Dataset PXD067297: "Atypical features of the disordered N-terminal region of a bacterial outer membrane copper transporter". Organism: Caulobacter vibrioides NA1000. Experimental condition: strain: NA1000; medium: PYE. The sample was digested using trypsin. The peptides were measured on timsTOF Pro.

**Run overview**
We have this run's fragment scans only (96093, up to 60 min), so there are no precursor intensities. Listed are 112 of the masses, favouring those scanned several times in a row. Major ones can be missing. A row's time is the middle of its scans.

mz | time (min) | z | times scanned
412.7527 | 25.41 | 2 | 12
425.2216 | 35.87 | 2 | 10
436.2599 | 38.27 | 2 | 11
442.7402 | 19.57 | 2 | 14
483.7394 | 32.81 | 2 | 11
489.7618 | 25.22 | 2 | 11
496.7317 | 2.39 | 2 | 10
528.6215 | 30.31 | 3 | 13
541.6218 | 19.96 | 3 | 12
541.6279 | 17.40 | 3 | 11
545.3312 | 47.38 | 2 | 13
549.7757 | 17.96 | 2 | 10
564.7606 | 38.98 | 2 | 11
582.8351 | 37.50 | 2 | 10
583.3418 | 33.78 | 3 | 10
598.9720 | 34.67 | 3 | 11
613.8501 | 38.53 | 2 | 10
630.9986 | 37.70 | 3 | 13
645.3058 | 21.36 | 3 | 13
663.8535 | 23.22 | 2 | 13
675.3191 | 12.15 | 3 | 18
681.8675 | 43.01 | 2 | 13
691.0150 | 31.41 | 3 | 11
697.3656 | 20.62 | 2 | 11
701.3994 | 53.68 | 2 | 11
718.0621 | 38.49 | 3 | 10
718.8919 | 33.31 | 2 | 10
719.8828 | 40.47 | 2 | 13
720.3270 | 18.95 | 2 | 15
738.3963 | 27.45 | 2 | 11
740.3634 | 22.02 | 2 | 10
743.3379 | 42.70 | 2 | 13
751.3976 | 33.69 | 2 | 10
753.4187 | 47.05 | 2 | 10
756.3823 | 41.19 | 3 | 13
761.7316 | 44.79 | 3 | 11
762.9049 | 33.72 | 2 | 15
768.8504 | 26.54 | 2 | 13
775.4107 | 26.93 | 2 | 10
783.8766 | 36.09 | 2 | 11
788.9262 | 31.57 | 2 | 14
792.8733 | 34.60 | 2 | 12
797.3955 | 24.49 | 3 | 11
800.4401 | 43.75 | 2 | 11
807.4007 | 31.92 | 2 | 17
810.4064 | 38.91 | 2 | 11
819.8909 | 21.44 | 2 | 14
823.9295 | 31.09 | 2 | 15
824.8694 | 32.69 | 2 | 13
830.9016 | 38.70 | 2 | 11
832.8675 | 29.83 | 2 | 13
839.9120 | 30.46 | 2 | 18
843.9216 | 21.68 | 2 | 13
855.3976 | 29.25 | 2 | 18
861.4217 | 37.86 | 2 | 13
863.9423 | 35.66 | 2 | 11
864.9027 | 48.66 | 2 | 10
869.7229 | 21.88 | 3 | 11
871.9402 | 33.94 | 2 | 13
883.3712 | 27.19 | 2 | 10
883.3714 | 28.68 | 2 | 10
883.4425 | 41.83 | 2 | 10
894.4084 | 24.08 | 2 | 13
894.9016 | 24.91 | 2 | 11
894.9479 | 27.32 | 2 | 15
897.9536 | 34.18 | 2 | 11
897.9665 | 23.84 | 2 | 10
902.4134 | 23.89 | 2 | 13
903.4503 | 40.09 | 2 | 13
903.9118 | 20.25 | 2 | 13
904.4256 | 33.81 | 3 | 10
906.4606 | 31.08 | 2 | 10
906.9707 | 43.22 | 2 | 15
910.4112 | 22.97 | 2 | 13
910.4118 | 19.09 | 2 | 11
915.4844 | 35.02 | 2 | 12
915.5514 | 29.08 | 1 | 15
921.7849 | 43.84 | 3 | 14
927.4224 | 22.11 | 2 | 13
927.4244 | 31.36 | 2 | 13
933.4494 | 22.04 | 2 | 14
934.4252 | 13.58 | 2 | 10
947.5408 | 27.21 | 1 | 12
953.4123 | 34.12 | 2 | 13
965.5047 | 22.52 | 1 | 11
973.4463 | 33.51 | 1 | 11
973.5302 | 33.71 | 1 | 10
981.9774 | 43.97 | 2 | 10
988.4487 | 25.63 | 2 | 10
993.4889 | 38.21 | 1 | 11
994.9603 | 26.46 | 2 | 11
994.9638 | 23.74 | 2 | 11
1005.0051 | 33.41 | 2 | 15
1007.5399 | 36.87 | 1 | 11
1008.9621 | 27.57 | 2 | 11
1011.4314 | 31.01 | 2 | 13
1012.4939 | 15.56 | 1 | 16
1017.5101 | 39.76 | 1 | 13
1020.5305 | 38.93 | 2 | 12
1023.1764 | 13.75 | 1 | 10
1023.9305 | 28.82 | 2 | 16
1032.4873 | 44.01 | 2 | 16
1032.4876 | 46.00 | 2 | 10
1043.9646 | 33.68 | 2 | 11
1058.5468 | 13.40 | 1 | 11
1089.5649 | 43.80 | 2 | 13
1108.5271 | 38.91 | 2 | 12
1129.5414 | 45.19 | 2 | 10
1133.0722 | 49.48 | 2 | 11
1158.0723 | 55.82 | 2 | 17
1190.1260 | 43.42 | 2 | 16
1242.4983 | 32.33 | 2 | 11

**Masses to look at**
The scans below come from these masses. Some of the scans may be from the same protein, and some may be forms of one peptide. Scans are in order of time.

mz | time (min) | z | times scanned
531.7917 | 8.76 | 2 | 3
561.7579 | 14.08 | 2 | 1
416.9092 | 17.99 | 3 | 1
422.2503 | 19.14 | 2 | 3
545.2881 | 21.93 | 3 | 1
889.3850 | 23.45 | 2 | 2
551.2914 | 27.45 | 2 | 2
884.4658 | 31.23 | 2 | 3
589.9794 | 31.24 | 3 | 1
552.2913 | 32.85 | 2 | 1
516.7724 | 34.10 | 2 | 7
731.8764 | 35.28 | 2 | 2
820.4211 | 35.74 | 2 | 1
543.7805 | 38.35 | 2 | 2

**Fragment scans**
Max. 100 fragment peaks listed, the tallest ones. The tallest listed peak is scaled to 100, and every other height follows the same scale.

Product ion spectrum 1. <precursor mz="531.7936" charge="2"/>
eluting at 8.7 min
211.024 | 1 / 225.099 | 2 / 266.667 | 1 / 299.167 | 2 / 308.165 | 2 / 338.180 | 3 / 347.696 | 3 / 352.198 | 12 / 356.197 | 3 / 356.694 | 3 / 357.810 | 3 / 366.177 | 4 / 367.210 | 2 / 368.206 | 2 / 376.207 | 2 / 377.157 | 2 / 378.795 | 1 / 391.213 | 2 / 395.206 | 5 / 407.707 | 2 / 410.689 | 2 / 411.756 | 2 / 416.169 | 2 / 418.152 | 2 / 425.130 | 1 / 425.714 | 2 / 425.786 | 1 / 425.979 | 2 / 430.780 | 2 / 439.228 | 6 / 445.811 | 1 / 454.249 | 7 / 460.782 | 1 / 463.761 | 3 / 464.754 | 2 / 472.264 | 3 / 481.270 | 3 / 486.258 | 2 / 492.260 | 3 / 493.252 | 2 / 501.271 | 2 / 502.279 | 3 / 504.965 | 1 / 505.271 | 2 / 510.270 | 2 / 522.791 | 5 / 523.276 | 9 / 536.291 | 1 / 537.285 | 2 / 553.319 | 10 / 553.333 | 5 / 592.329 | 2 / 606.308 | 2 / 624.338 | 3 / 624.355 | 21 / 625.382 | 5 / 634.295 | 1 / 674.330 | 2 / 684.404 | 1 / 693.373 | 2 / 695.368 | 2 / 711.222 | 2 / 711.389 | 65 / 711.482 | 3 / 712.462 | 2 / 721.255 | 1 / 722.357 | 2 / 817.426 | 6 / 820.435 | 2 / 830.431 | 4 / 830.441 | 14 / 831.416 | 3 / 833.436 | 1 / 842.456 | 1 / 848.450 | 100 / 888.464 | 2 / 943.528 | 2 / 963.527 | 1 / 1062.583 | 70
Call: TIHSAVHAAR (confident)
Source protein: Putative aldolase class 2 protein CC_1201 (CC_1201, Q9A8Z4)
Peak identities: 225.099 = internal-HS | 338.180 = internal-IHS | 352.198 = b3 | 356.197 = y7²⁺ | 439.228 = b4 | 454.249 = y4 | 472.264 = y9-H2O²⁺ | 481.270 = y9²⁺ | 492.260 = b5-H2O | 510.270 = b5 | 522.791 = prec-H2O²⁺ | 523.276 = prec-NH3²⁺ | 536.291 = y5-NH3 | 553.319 = y5 | 624.355 = y6 | 693.373 = y7-H2O | 711.389 = y7 | 817.426 = b8 | 830.441 = y8-H2O | 831.416 = y8-NH3 | 848.450 = y8 | 888.464 = b9 | 943.528 = y9-H2O | 1062.583 = prec

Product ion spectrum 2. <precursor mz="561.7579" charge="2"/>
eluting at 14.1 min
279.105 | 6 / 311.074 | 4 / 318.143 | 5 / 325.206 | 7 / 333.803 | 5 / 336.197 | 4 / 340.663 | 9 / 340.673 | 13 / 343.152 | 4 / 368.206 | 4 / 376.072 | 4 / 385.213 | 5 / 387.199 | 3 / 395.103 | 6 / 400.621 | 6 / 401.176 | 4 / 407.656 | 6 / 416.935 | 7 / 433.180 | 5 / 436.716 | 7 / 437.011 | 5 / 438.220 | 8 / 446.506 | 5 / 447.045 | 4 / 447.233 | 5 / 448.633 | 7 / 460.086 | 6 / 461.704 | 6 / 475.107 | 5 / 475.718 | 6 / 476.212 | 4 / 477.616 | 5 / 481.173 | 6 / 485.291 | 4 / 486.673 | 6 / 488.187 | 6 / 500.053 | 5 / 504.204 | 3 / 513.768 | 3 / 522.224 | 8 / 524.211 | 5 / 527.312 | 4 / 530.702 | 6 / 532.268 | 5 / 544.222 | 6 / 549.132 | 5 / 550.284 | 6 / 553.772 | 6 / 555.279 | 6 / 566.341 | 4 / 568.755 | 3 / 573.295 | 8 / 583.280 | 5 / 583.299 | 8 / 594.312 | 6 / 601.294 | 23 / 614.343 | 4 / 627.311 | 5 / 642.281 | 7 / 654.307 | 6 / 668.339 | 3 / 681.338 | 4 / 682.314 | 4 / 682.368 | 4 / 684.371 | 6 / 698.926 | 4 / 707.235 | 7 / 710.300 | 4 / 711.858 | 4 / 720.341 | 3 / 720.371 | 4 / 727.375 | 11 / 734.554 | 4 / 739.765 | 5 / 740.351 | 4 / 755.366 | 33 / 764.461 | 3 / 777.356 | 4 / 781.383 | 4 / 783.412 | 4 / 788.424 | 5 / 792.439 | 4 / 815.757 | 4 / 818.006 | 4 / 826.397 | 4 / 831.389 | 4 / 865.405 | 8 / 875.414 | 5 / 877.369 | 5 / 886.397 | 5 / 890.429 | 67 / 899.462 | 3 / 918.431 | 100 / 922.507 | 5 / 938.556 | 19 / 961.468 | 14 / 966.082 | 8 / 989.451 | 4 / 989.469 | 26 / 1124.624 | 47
Call: LDRESPGYAD (confident)
Source protein: Putative aldolase class 2 protein CC_1201 (CC_1201, Q9A8Z4)
Peak identities: 318.143 = internal-PGY | 340.673 = b6-H2O²⁺ | 401.176 = internal-DRE | 504.204 = y5-H2O | 522.224 = y5 | 573.295 = a5 | 583.280 = b5-H2O | 601.294 = b5 | 727.375 = a7 | 755.366 = b7 | 877.369 = y8-NH3 | 918.431 = b8 | 961.468 = a9 | 989.469 = b9

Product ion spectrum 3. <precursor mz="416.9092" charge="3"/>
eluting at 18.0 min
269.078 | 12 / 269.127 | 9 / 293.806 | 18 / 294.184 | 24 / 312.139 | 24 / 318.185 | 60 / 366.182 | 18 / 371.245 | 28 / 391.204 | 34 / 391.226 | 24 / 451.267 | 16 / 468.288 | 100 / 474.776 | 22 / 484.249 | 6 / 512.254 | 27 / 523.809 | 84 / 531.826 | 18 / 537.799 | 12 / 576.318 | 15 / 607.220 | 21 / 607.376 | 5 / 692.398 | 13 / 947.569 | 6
Call: ERPELRPPVR (probable)
Source protein: Toxin ParE4 (parE4, Q9A459)
Peak identities: 269.127 = b2-NH3 | 294.184 = internal-PPV | 366.182 = b3-NH3 | 371.245 = y3 | 391.226 = b6²⁺ | 451.267 = y4-NH3 | 512.254 = b4 | 607.376 = y5-NH3

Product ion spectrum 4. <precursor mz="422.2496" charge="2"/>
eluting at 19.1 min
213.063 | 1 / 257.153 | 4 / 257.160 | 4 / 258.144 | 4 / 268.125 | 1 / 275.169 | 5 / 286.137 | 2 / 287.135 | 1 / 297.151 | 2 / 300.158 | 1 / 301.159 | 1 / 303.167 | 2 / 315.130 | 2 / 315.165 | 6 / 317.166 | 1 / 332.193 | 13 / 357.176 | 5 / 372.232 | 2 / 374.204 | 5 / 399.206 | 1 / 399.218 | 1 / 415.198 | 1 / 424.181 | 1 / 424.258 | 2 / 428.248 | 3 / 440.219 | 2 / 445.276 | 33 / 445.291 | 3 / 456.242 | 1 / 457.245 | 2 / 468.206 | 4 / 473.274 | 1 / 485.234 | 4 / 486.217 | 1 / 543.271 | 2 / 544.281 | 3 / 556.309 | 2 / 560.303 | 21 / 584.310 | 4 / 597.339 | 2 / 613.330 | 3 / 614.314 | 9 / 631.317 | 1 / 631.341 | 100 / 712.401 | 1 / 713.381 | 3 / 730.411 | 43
Call: IVADLGQK (confident)
Source protein: Putative aldolase class 2 protein CC_1201 (CC_1201, Q9A8Z4)
Peak identities: 257.160 = y2-H2O | 258.144 = y2-NH3 | 275.169 = y2 | 286.137 = internal-VAD | 315.165 = y3-NH3 | 332.193 = y3 | 357.176 = internal-ADLG | 399.218 = b4 | 428.248 = y4-NH3 | 445.276 = y4 | 543.271 = y5-NH3 | 560.303 = y5 | 613.330 = y6-H2O | 614.314 = y6-NH3 | 631.341 = y6 | 712.401 = y7-H2O | 713.381 = y7-NH3 | 730.411 = y7

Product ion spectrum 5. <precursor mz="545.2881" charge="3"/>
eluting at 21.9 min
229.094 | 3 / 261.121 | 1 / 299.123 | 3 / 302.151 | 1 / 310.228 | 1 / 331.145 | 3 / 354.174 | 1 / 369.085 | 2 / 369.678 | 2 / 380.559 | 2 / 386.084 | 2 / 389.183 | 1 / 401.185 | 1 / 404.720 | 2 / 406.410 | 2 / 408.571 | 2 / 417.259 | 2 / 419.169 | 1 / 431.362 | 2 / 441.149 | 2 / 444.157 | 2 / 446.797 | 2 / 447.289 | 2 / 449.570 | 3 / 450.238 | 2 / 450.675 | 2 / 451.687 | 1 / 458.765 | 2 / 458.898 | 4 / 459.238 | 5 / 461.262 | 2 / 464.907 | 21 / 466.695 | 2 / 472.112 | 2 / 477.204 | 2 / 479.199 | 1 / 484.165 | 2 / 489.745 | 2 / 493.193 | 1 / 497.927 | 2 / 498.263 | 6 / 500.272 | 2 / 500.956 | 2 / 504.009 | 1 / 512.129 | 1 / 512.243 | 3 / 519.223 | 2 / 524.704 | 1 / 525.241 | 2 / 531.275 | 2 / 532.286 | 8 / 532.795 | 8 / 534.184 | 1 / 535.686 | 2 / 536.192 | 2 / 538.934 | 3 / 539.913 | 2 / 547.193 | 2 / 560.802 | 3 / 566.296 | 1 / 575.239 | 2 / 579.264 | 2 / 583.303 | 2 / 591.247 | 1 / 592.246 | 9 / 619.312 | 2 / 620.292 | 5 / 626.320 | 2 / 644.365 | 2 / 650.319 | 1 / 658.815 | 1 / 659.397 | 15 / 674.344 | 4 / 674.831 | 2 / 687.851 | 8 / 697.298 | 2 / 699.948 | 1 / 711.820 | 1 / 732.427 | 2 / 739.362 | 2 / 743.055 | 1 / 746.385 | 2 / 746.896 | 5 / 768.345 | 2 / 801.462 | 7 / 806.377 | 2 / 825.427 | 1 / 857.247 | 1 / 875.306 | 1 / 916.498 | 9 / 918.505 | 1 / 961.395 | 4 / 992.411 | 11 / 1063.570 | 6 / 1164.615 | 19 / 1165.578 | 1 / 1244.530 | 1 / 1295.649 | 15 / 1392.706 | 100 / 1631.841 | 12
Call: none found

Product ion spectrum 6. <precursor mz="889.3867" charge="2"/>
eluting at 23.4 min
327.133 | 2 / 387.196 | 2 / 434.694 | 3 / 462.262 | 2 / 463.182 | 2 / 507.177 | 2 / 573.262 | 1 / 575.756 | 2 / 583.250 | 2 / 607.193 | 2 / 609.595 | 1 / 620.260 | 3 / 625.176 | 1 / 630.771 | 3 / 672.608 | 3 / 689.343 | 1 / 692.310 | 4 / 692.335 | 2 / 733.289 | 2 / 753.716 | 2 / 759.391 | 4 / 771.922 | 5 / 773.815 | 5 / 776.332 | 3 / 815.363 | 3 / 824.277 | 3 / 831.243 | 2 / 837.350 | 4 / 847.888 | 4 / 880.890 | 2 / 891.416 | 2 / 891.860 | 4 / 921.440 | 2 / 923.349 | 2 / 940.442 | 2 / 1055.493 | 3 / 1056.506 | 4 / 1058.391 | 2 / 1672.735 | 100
Call: no confident match

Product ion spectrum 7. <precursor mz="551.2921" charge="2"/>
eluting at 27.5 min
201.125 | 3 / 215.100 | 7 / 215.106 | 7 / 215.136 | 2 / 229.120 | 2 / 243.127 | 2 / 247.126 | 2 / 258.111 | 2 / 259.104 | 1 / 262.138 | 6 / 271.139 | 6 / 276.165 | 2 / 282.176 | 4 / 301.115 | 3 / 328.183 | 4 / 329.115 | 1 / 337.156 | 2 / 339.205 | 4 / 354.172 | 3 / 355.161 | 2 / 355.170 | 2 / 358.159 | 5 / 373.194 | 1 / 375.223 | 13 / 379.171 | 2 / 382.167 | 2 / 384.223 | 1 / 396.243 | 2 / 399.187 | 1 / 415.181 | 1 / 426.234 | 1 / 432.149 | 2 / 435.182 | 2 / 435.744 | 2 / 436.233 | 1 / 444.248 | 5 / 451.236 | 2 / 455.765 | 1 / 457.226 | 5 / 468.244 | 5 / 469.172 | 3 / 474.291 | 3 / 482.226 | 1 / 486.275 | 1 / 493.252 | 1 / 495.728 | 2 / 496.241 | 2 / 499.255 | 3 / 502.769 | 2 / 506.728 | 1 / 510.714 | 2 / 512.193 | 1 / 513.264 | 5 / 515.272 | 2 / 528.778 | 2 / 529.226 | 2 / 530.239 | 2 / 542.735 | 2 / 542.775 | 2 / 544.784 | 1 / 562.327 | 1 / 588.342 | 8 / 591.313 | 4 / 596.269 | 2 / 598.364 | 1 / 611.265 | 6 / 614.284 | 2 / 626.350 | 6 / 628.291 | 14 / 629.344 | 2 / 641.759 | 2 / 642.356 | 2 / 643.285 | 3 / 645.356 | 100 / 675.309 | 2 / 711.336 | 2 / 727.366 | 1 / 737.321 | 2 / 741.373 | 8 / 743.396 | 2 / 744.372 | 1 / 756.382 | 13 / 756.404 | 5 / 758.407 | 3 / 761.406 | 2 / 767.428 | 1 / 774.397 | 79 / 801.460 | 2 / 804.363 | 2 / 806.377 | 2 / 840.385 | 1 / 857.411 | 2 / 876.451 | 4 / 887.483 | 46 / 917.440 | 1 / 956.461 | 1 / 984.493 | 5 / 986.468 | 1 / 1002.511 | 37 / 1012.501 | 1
Call: VDLEGNVIDK (confident)
Source protein: Putative aldolase class 2 protein CC_1201 (CC_1201, Q9A8Z4)
Peak identities: 201.125 = internal-DL-CO | 215.100 = b2 | 229.120 = internal-DL | 262.138 = y2 | 271.139 = internal-GNV | 301.115 = internal-EGN | 328.183 = b3 | 358.159 = internal-DLE | 375.223 = y3 | 384.223 = internal-GNVI | 415.181 = internal-DLEG | 444.248 = y8²⁺ | 457.226 = b4 | 474.291 = y4 | 493.252 = y9-NH3²⁺ | 496.241 = b5-H2O | 542.775 = prec-NH3²⁺ | 588.342 = y5 | 611.265 = b6-NH3 | 628.291 = b6 | 645.356 = y6 | 727.366 = b7 | 756.382 = y7-H2O | 774.397 = y7 | 887.483 = y8 | 984.493 = y9-H2O | 1002.511 = y9

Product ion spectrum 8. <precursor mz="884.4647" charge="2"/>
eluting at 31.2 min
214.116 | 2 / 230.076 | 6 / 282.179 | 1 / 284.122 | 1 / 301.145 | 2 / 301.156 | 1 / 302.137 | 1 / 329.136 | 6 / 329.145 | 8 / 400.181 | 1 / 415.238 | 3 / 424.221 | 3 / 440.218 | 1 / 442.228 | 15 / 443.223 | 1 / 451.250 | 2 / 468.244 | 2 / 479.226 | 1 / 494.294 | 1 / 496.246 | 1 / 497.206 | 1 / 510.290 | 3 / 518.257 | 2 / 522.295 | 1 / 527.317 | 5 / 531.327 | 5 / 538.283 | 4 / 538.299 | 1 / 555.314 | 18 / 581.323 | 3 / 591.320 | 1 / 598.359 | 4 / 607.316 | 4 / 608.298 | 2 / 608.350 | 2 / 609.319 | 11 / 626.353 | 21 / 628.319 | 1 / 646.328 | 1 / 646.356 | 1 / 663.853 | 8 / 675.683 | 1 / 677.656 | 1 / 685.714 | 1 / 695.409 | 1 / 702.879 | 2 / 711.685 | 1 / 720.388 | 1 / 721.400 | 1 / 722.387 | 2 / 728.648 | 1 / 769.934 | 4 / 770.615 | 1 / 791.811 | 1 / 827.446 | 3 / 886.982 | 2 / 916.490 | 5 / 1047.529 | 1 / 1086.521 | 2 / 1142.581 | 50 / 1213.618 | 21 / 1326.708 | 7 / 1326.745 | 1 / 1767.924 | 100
Call: DNVLLAPEAAQDEVRK (confident)
Source protein: Putative aldolase class 2 protein CC_1201 (CC_1201, Q9A8Z4)
Peak identities: 230.076 = b2 | 282.179 = internal-LAP | 301.156 = a3 | 329.145 = b3 | 400.181 = internal-EAAQ | 424.221 = b4-H2O | 442.228 = b4 | 527.317 = a5 | 531.327 = y4 | 538.283 = b5-NH3 | 555.314 = b5 | 598.359 = a6 | 607.316 = y11²⁺ | 608.350 = b6-H2O | 609.319 = b6-NH3 | 626.353 = b6 | 646.356 = y5 | 663.853 = y12²⁺ | 720.388 = y13²⁺ | 769.934 = y14²⁺ | 827.446 = y7-H2O | 916.490 = y8 | 1142.581 = y10 | 1213.618 = y11 | 1326.708 = y12 | 1767.924 = prec

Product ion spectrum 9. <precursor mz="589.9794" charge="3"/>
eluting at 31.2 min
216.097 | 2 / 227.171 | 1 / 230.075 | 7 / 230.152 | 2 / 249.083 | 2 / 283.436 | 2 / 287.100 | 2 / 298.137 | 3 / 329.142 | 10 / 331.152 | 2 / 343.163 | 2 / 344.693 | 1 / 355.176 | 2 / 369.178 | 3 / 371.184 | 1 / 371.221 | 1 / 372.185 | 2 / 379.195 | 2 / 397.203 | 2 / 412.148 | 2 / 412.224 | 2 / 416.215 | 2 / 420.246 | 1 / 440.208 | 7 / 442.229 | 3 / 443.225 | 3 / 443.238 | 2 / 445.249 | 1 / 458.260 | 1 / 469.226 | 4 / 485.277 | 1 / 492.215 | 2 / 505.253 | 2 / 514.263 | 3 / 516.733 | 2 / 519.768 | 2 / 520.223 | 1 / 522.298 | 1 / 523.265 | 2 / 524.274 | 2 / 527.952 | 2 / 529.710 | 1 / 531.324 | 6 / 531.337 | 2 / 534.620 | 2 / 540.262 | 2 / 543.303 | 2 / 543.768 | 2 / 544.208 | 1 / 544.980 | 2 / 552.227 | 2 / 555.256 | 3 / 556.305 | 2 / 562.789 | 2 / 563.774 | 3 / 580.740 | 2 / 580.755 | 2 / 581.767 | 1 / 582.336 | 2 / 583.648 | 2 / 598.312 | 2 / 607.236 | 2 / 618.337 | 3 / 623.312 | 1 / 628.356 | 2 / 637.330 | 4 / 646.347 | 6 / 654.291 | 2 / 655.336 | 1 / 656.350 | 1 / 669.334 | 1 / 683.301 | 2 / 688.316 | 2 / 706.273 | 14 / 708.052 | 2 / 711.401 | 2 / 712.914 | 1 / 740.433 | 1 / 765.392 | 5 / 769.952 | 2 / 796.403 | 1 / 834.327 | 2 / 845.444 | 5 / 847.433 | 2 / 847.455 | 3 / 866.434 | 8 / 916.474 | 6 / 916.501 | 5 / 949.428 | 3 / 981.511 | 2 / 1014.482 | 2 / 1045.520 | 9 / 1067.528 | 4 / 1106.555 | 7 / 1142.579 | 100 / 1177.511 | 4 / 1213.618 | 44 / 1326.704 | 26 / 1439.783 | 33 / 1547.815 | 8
The same neutral mass as scan 8, in a different charge state and at about the same time. Recurring here: that scan's b3, b4, y4, y5, y8, y10, y11 and y12.
Call: DNVLLAPEAAQDEVRK (confident)
Source protein: Putative aldolase class 2 protein CC_1201 (CC_1201, Q9A8Z4)
Peak identities: 230.075 = b2 | 298.137 = internal-APE | 329.142 = b3 | 369.178 = internal-APEA | 379.195 = y6-NH3²⁺ | 442.229 = b4 | 514.263 = y9-H2O²⁺ | 523.265 = y9²⁺ | 531.324 = y4 | 562.789 = y10-H2O²⁺ | 598.312 = y11-H2O²⁺ | 646.347 = y5 | 655.336 = y12-NH3²⁺ | 711.401 = y13-H2O²⁺ | 845.444 = y7 | 916.474 = y8 | 1045.520 = y9 | 1142.579 = y10 | 1213.618 = y11 | 1326.704 = y12 | 1439.783 = y13

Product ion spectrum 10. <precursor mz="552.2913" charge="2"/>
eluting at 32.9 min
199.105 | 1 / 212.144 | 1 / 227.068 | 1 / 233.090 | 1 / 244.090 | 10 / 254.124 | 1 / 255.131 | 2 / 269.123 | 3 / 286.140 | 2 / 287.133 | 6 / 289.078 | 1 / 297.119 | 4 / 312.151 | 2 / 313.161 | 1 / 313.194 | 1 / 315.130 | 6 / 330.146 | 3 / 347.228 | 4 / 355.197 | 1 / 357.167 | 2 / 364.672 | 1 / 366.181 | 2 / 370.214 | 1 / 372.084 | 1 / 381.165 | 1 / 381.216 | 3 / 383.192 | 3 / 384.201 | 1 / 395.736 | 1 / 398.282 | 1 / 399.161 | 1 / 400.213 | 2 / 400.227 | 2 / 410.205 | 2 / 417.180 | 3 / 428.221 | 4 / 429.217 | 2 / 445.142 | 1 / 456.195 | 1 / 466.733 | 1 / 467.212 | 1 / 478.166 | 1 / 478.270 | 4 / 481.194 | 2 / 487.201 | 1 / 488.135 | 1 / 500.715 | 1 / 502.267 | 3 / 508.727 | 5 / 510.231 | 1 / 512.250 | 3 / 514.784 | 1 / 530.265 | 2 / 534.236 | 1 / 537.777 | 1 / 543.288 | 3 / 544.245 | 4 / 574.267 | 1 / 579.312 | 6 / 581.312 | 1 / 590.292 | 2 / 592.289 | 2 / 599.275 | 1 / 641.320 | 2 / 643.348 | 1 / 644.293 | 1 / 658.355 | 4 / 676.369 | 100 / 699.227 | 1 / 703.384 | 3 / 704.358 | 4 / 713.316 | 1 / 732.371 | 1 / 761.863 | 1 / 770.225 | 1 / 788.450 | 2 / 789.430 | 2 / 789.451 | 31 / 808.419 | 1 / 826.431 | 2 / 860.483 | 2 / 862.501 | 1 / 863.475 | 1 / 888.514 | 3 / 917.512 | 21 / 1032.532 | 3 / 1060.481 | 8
Call: ADGALPTMSLK (confident)
Source protein: Putative aldolase class 2 protein CC_1201 (CC_1201, Q9A8Z4)
Peak identities: 244.090 = b3 | 287.133 = a4 | 297.119 = b4-H2O | 315.130 = b4 | 330.146 = internal-PTM | 347.228 = y3 | 410.205 = b5-H2O | 417.180 = internal-PTMS | 428.221 = b5 | 478.270 = y4 | 530.265 = internal-PTMSL | 543.288 = prec-H2O²⁺ | 579.312 = y5 | 658.355 = y6-H2O | 676.369 = y6 | 789.451 = y7 | 860.483 = y8 | 917.512 = y9 | 1032.532 = y10

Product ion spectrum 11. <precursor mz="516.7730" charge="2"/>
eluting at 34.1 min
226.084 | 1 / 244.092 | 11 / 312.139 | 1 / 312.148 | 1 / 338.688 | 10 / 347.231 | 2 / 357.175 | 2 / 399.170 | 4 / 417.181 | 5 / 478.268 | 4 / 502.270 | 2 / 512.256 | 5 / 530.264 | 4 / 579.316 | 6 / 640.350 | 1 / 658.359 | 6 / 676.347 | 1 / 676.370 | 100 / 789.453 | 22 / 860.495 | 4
Against scan 10, the neutral mass is about 71.04 Da lighter. The peaks in common include that scan's y3, y4, y5, y6, y7 and y8. Moved by the same mass: that scan's b4 to 244.092 (b3 here), b5 to 357.175 (b4 here).
Call: DGALPTMSLK (confident)
Source protein: Putative aldolase class 2 protein CC_1201 (CC_1201, Q9A8Z4)
Peak identities: 226.084 = b3-H2O | 244.092 = b3 | 338.688 = y6²⁺ | 347.231 = y3 | 357.175 = b4 | 417.181 = internal-PTMS | 478.268 = y4 | 530.264 = internal-PTMSL | 579.316 = y5 | 658.359 = y6-H2O | 676.370 = y6 | 789.453 = y7 | 860.495 = y8

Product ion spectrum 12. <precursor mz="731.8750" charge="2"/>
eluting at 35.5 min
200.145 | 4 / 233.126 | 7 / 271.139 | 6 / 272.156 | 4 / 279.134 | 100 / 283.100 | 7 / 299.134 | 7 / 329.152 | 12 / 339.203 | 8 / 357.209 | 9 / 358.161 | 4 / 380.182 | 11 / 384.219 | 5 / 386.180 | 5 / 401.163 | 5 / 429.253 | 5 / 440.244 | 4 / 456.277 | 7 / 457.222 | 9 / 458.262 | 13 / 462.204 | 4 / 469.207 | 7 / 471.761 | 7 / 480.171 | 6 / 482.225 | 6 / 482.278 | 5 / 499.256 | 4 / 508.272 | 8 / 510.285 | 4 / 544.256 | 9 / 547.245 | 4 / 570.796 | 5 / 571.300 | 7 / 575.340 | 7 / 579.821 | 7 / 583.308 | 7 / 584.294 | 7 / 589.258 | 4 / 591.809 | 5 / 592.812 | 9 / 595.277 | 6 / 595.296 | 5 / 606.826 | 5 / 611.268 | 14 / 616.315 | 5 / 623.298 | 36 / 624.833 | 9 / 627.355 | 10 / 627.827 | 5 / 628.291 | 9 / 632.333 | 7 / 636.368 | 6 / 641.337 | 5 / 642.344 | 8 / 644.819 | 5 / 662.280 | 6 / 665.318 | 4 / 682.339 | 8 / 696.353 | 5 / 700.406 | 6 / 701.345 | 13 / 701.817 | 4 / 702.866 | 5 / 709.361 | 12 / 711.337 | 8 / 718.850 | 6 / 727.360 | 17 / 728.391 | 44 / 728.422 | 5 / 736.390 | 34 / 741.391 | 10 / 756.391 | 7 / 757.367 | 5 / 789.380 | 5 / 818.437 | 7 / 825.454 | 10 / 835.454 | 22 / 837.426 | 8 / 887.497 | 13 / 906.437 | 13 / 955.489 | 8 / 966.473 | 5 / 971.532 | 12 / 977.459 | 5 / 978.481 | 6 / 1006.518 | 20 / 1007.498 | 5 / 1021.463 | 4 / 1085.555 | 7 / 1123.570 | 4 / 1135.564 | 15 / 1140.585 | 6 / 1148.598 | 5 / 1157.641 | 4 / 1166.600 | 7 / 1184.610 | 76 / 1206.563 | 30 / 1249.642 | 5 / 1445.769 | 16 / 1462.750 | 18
Relative to scan 7, the neutral mass is about 361.17 Da heavier. Recurring here: scan 7's b4, b6 and b7. Moved by the same mass: that scan's y2 to 623.298 (y5 here), y3 to 736.390 (y6 here), y4 to 835.454 (y7 here), y6 to 1006.518 (y9 here), y7 to 1135.564 (y10 here).
Call: VDLEGNVIDKTPY (confident)
Source protein: Putative aldolase class 2 protein CC_1201 (CC_1201, Q9A8Z4)
Peak identities: 271.139 = internal-GNV | 279.134 = y2 | 358.161 = internal-DLE | 380.182 = y3 | 457.222 = b4 | 458.262 = internal-IDKT | 508.272 = y4 | 584.294 = b11-NH3²⁺ | 592.812 = b11²⁺ | 611.268 = b6-NH3 | 616.315 = y11-NH3²⁺ | 623.298 = y5 | 624.833 = y11²⁺ | 628.291 = b6 | 632.333 = b12-H2O²⁺ | 641.337 = b12²⁺ | 682.339 = y12²⁺ | 709.361 = b7-H2O | 727.360 = b7 | 736.390 = y6 | 818.437 = y7-NH3 | 835.454 = y7 | 1006.518 = y9 | 1135.564 = y10 | 1166.600 = b11-H2O | 1184.610 = b11

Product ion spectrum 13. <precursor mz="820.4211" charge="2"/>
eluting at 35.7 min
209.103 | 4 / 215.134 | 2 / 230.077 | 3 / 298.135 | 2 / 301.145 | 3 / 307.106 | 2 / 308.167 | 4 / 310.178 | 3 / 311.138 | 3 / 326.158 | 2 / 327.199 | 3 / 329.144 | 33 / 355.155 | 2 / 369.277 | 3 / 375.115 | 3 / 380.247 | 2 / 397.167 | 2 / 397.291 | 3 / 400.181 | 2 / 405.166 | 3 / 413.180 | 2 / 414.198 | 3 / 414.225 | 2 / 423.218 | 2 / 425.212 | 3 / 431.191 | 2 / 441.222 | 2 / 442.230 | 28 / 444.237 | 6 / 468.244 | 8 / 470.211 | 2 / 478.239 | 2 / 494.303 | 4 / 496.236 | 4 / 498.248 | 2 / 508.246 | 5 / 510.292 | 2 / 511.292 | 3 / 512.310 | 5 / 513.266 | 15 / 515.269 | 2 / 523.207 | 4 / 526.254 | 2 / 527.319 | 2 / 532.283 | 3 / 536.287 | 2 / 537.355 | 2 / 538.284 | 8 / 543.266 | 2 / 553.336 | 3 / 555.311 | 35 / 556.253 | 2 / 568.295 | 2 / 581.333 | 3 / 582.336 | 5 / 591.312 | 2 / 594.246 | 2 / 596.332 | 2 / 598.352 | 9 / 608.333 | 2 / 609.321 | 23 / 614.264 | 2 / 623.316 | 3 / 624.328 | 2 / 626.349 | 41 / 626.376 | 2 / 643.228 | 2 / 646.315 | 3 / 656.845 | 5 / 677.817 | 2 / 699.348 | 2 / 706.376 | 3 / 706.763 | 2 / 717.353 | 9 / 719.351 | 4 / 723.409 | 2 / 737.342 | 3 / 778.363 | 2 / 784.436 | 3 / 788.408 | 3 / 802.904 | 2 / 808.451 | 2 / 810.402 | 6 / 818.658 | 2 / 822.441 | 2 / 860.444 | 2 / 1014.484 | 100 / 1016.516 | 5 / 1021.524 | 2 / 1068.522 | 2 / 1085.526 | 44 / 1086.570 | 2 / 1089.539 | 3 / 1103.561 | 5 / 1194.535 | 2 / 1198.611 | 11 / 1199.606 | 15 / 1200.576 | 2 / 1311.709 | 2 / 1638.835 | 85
Relative to scan 8, this peptide measures about 128.09 Da lighter. The peaks in common include that scan's b2, b3, b4, b5 and b6. Moved by the same mass, divided by the ion's charge: that scan's y10 to 1014.484 (y9 here), y11 to 1085.526 (y10 here), y11²⁺ to 543.266 (y10²⁺ here), y12 to 1198.611 (y11 here).
Call: DNVLLAPEAAQDEVR (confident)
Source protein: Putative aldolase class 2 protein CC_1201 (CC_1201, Q9A8Z4)
Peak identities: 230.077 = b2 | 311.138 = b3-H2O | 329.144 = b3 | 400.181 = internal-EAAQ | 442.230 = b4 | 527.319 = a5 | 538.284 = b5-NH3 | 543.266 = y10²⁺ | 555.311 = b5 | 598.352 = a6 | 608.333 = b6-H2O | 609.321 = b6-NH3 | 626.349 = b6 | 646.315 = y5 | 699.348 = y6-H2O | 706.376 = b7-NH3 | 717.353 = y6 | 723.409 = b7 | 1014.484 = y9 | 1085.526 = y10 | 1198.611 = y11 | 1199.606 = y11+i | 1311.709 = y12

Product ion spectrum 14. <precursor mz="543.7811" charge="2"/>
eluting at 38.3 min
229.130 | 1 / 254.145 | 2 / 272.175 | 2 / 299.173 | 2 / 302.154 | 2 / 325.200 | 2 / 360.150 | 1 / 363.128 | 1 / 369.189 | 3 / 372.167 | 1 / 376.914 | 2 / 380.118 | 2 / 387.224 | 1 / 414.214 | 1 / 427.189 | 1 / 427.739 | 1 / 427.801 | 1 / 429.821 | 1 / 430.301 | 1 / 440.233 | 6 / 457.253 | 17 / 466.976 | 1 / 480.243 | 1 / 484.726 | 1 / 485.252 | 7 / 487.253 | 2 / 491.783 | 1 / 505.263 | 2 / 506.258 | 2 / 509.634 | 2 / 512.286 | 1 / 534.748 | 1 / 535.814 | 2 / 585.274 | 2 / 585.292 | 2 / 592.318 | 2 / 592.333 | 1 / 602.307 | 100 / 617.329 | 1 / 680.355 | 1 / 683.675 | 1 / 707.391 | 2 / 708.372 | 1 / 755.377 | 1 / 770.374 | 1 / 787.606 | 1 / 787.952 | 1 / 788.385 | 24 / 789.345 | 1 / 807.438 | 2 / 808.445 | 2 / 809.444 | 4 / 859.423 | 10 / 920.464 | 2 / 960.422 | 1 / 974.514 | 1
Call: GGLAWPGC[Carbamidomethyl]LR (likely)
Source protein: Putative aldolase class 2 protein CC_1201 (CC_1201, Q9A8Z4), if the peptide is right
Peak identities: 299.173 = b4 | 457.253 = a5 | 485.252 = b5 | 505.263 = y4 | 585.274 = y5-NH3 | 602.307 = y5 | 788.385 = y6 | 859.423 = y7

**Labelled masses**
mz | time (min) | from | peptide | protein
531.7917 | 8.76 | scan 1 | TIHSAVHAAR | CC_1201
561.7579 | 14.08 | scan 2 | LDRESPGYAD | CC_1201
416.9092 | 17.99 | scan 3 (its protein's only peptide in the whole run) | ERPELRPPVR | parE4 (rests on one peptide)
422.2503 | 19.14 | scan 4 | IVADLGQK | CC_1201
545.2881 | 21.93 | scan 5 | no label | -
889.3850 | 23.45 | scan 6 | no label | -
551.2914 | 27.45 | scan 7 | VDLEGNVIDK | CC_1201
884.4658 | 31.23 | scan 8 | DNVLLAPEAAQDEVRK | CC_1201
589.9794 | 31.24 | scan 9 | DNVLLAPEAAQDEVRK | CC_1201
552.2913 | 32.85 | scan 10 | ADGALPTMSLK | CC_1201
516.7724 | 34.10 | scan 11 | DGALPTMSLK | CC_1201
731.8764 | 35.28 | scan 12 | VDLEGNVIDKTPY | CC_1201
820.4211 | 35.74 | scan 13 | DNVLLAPEAAQDEVR | CC_1201
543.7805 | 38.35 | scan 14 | GGLAWPGC[Carbamidomethyl]LR (uncertain) | CC_1201, if the peptide is right

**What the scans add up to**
- Scans 1, 2, 4, 7, 8, 9, 10, 11, 12 and 13: 9 peptides of Putative aldolase class 2 protein CC_1201 (CC_1201, Q9A8Z4). These scans cover residues 2-12, 77-89, 97-106, 162-169, 212-227 and 248-257 of its 257 residues. Scan 14 may belong here too.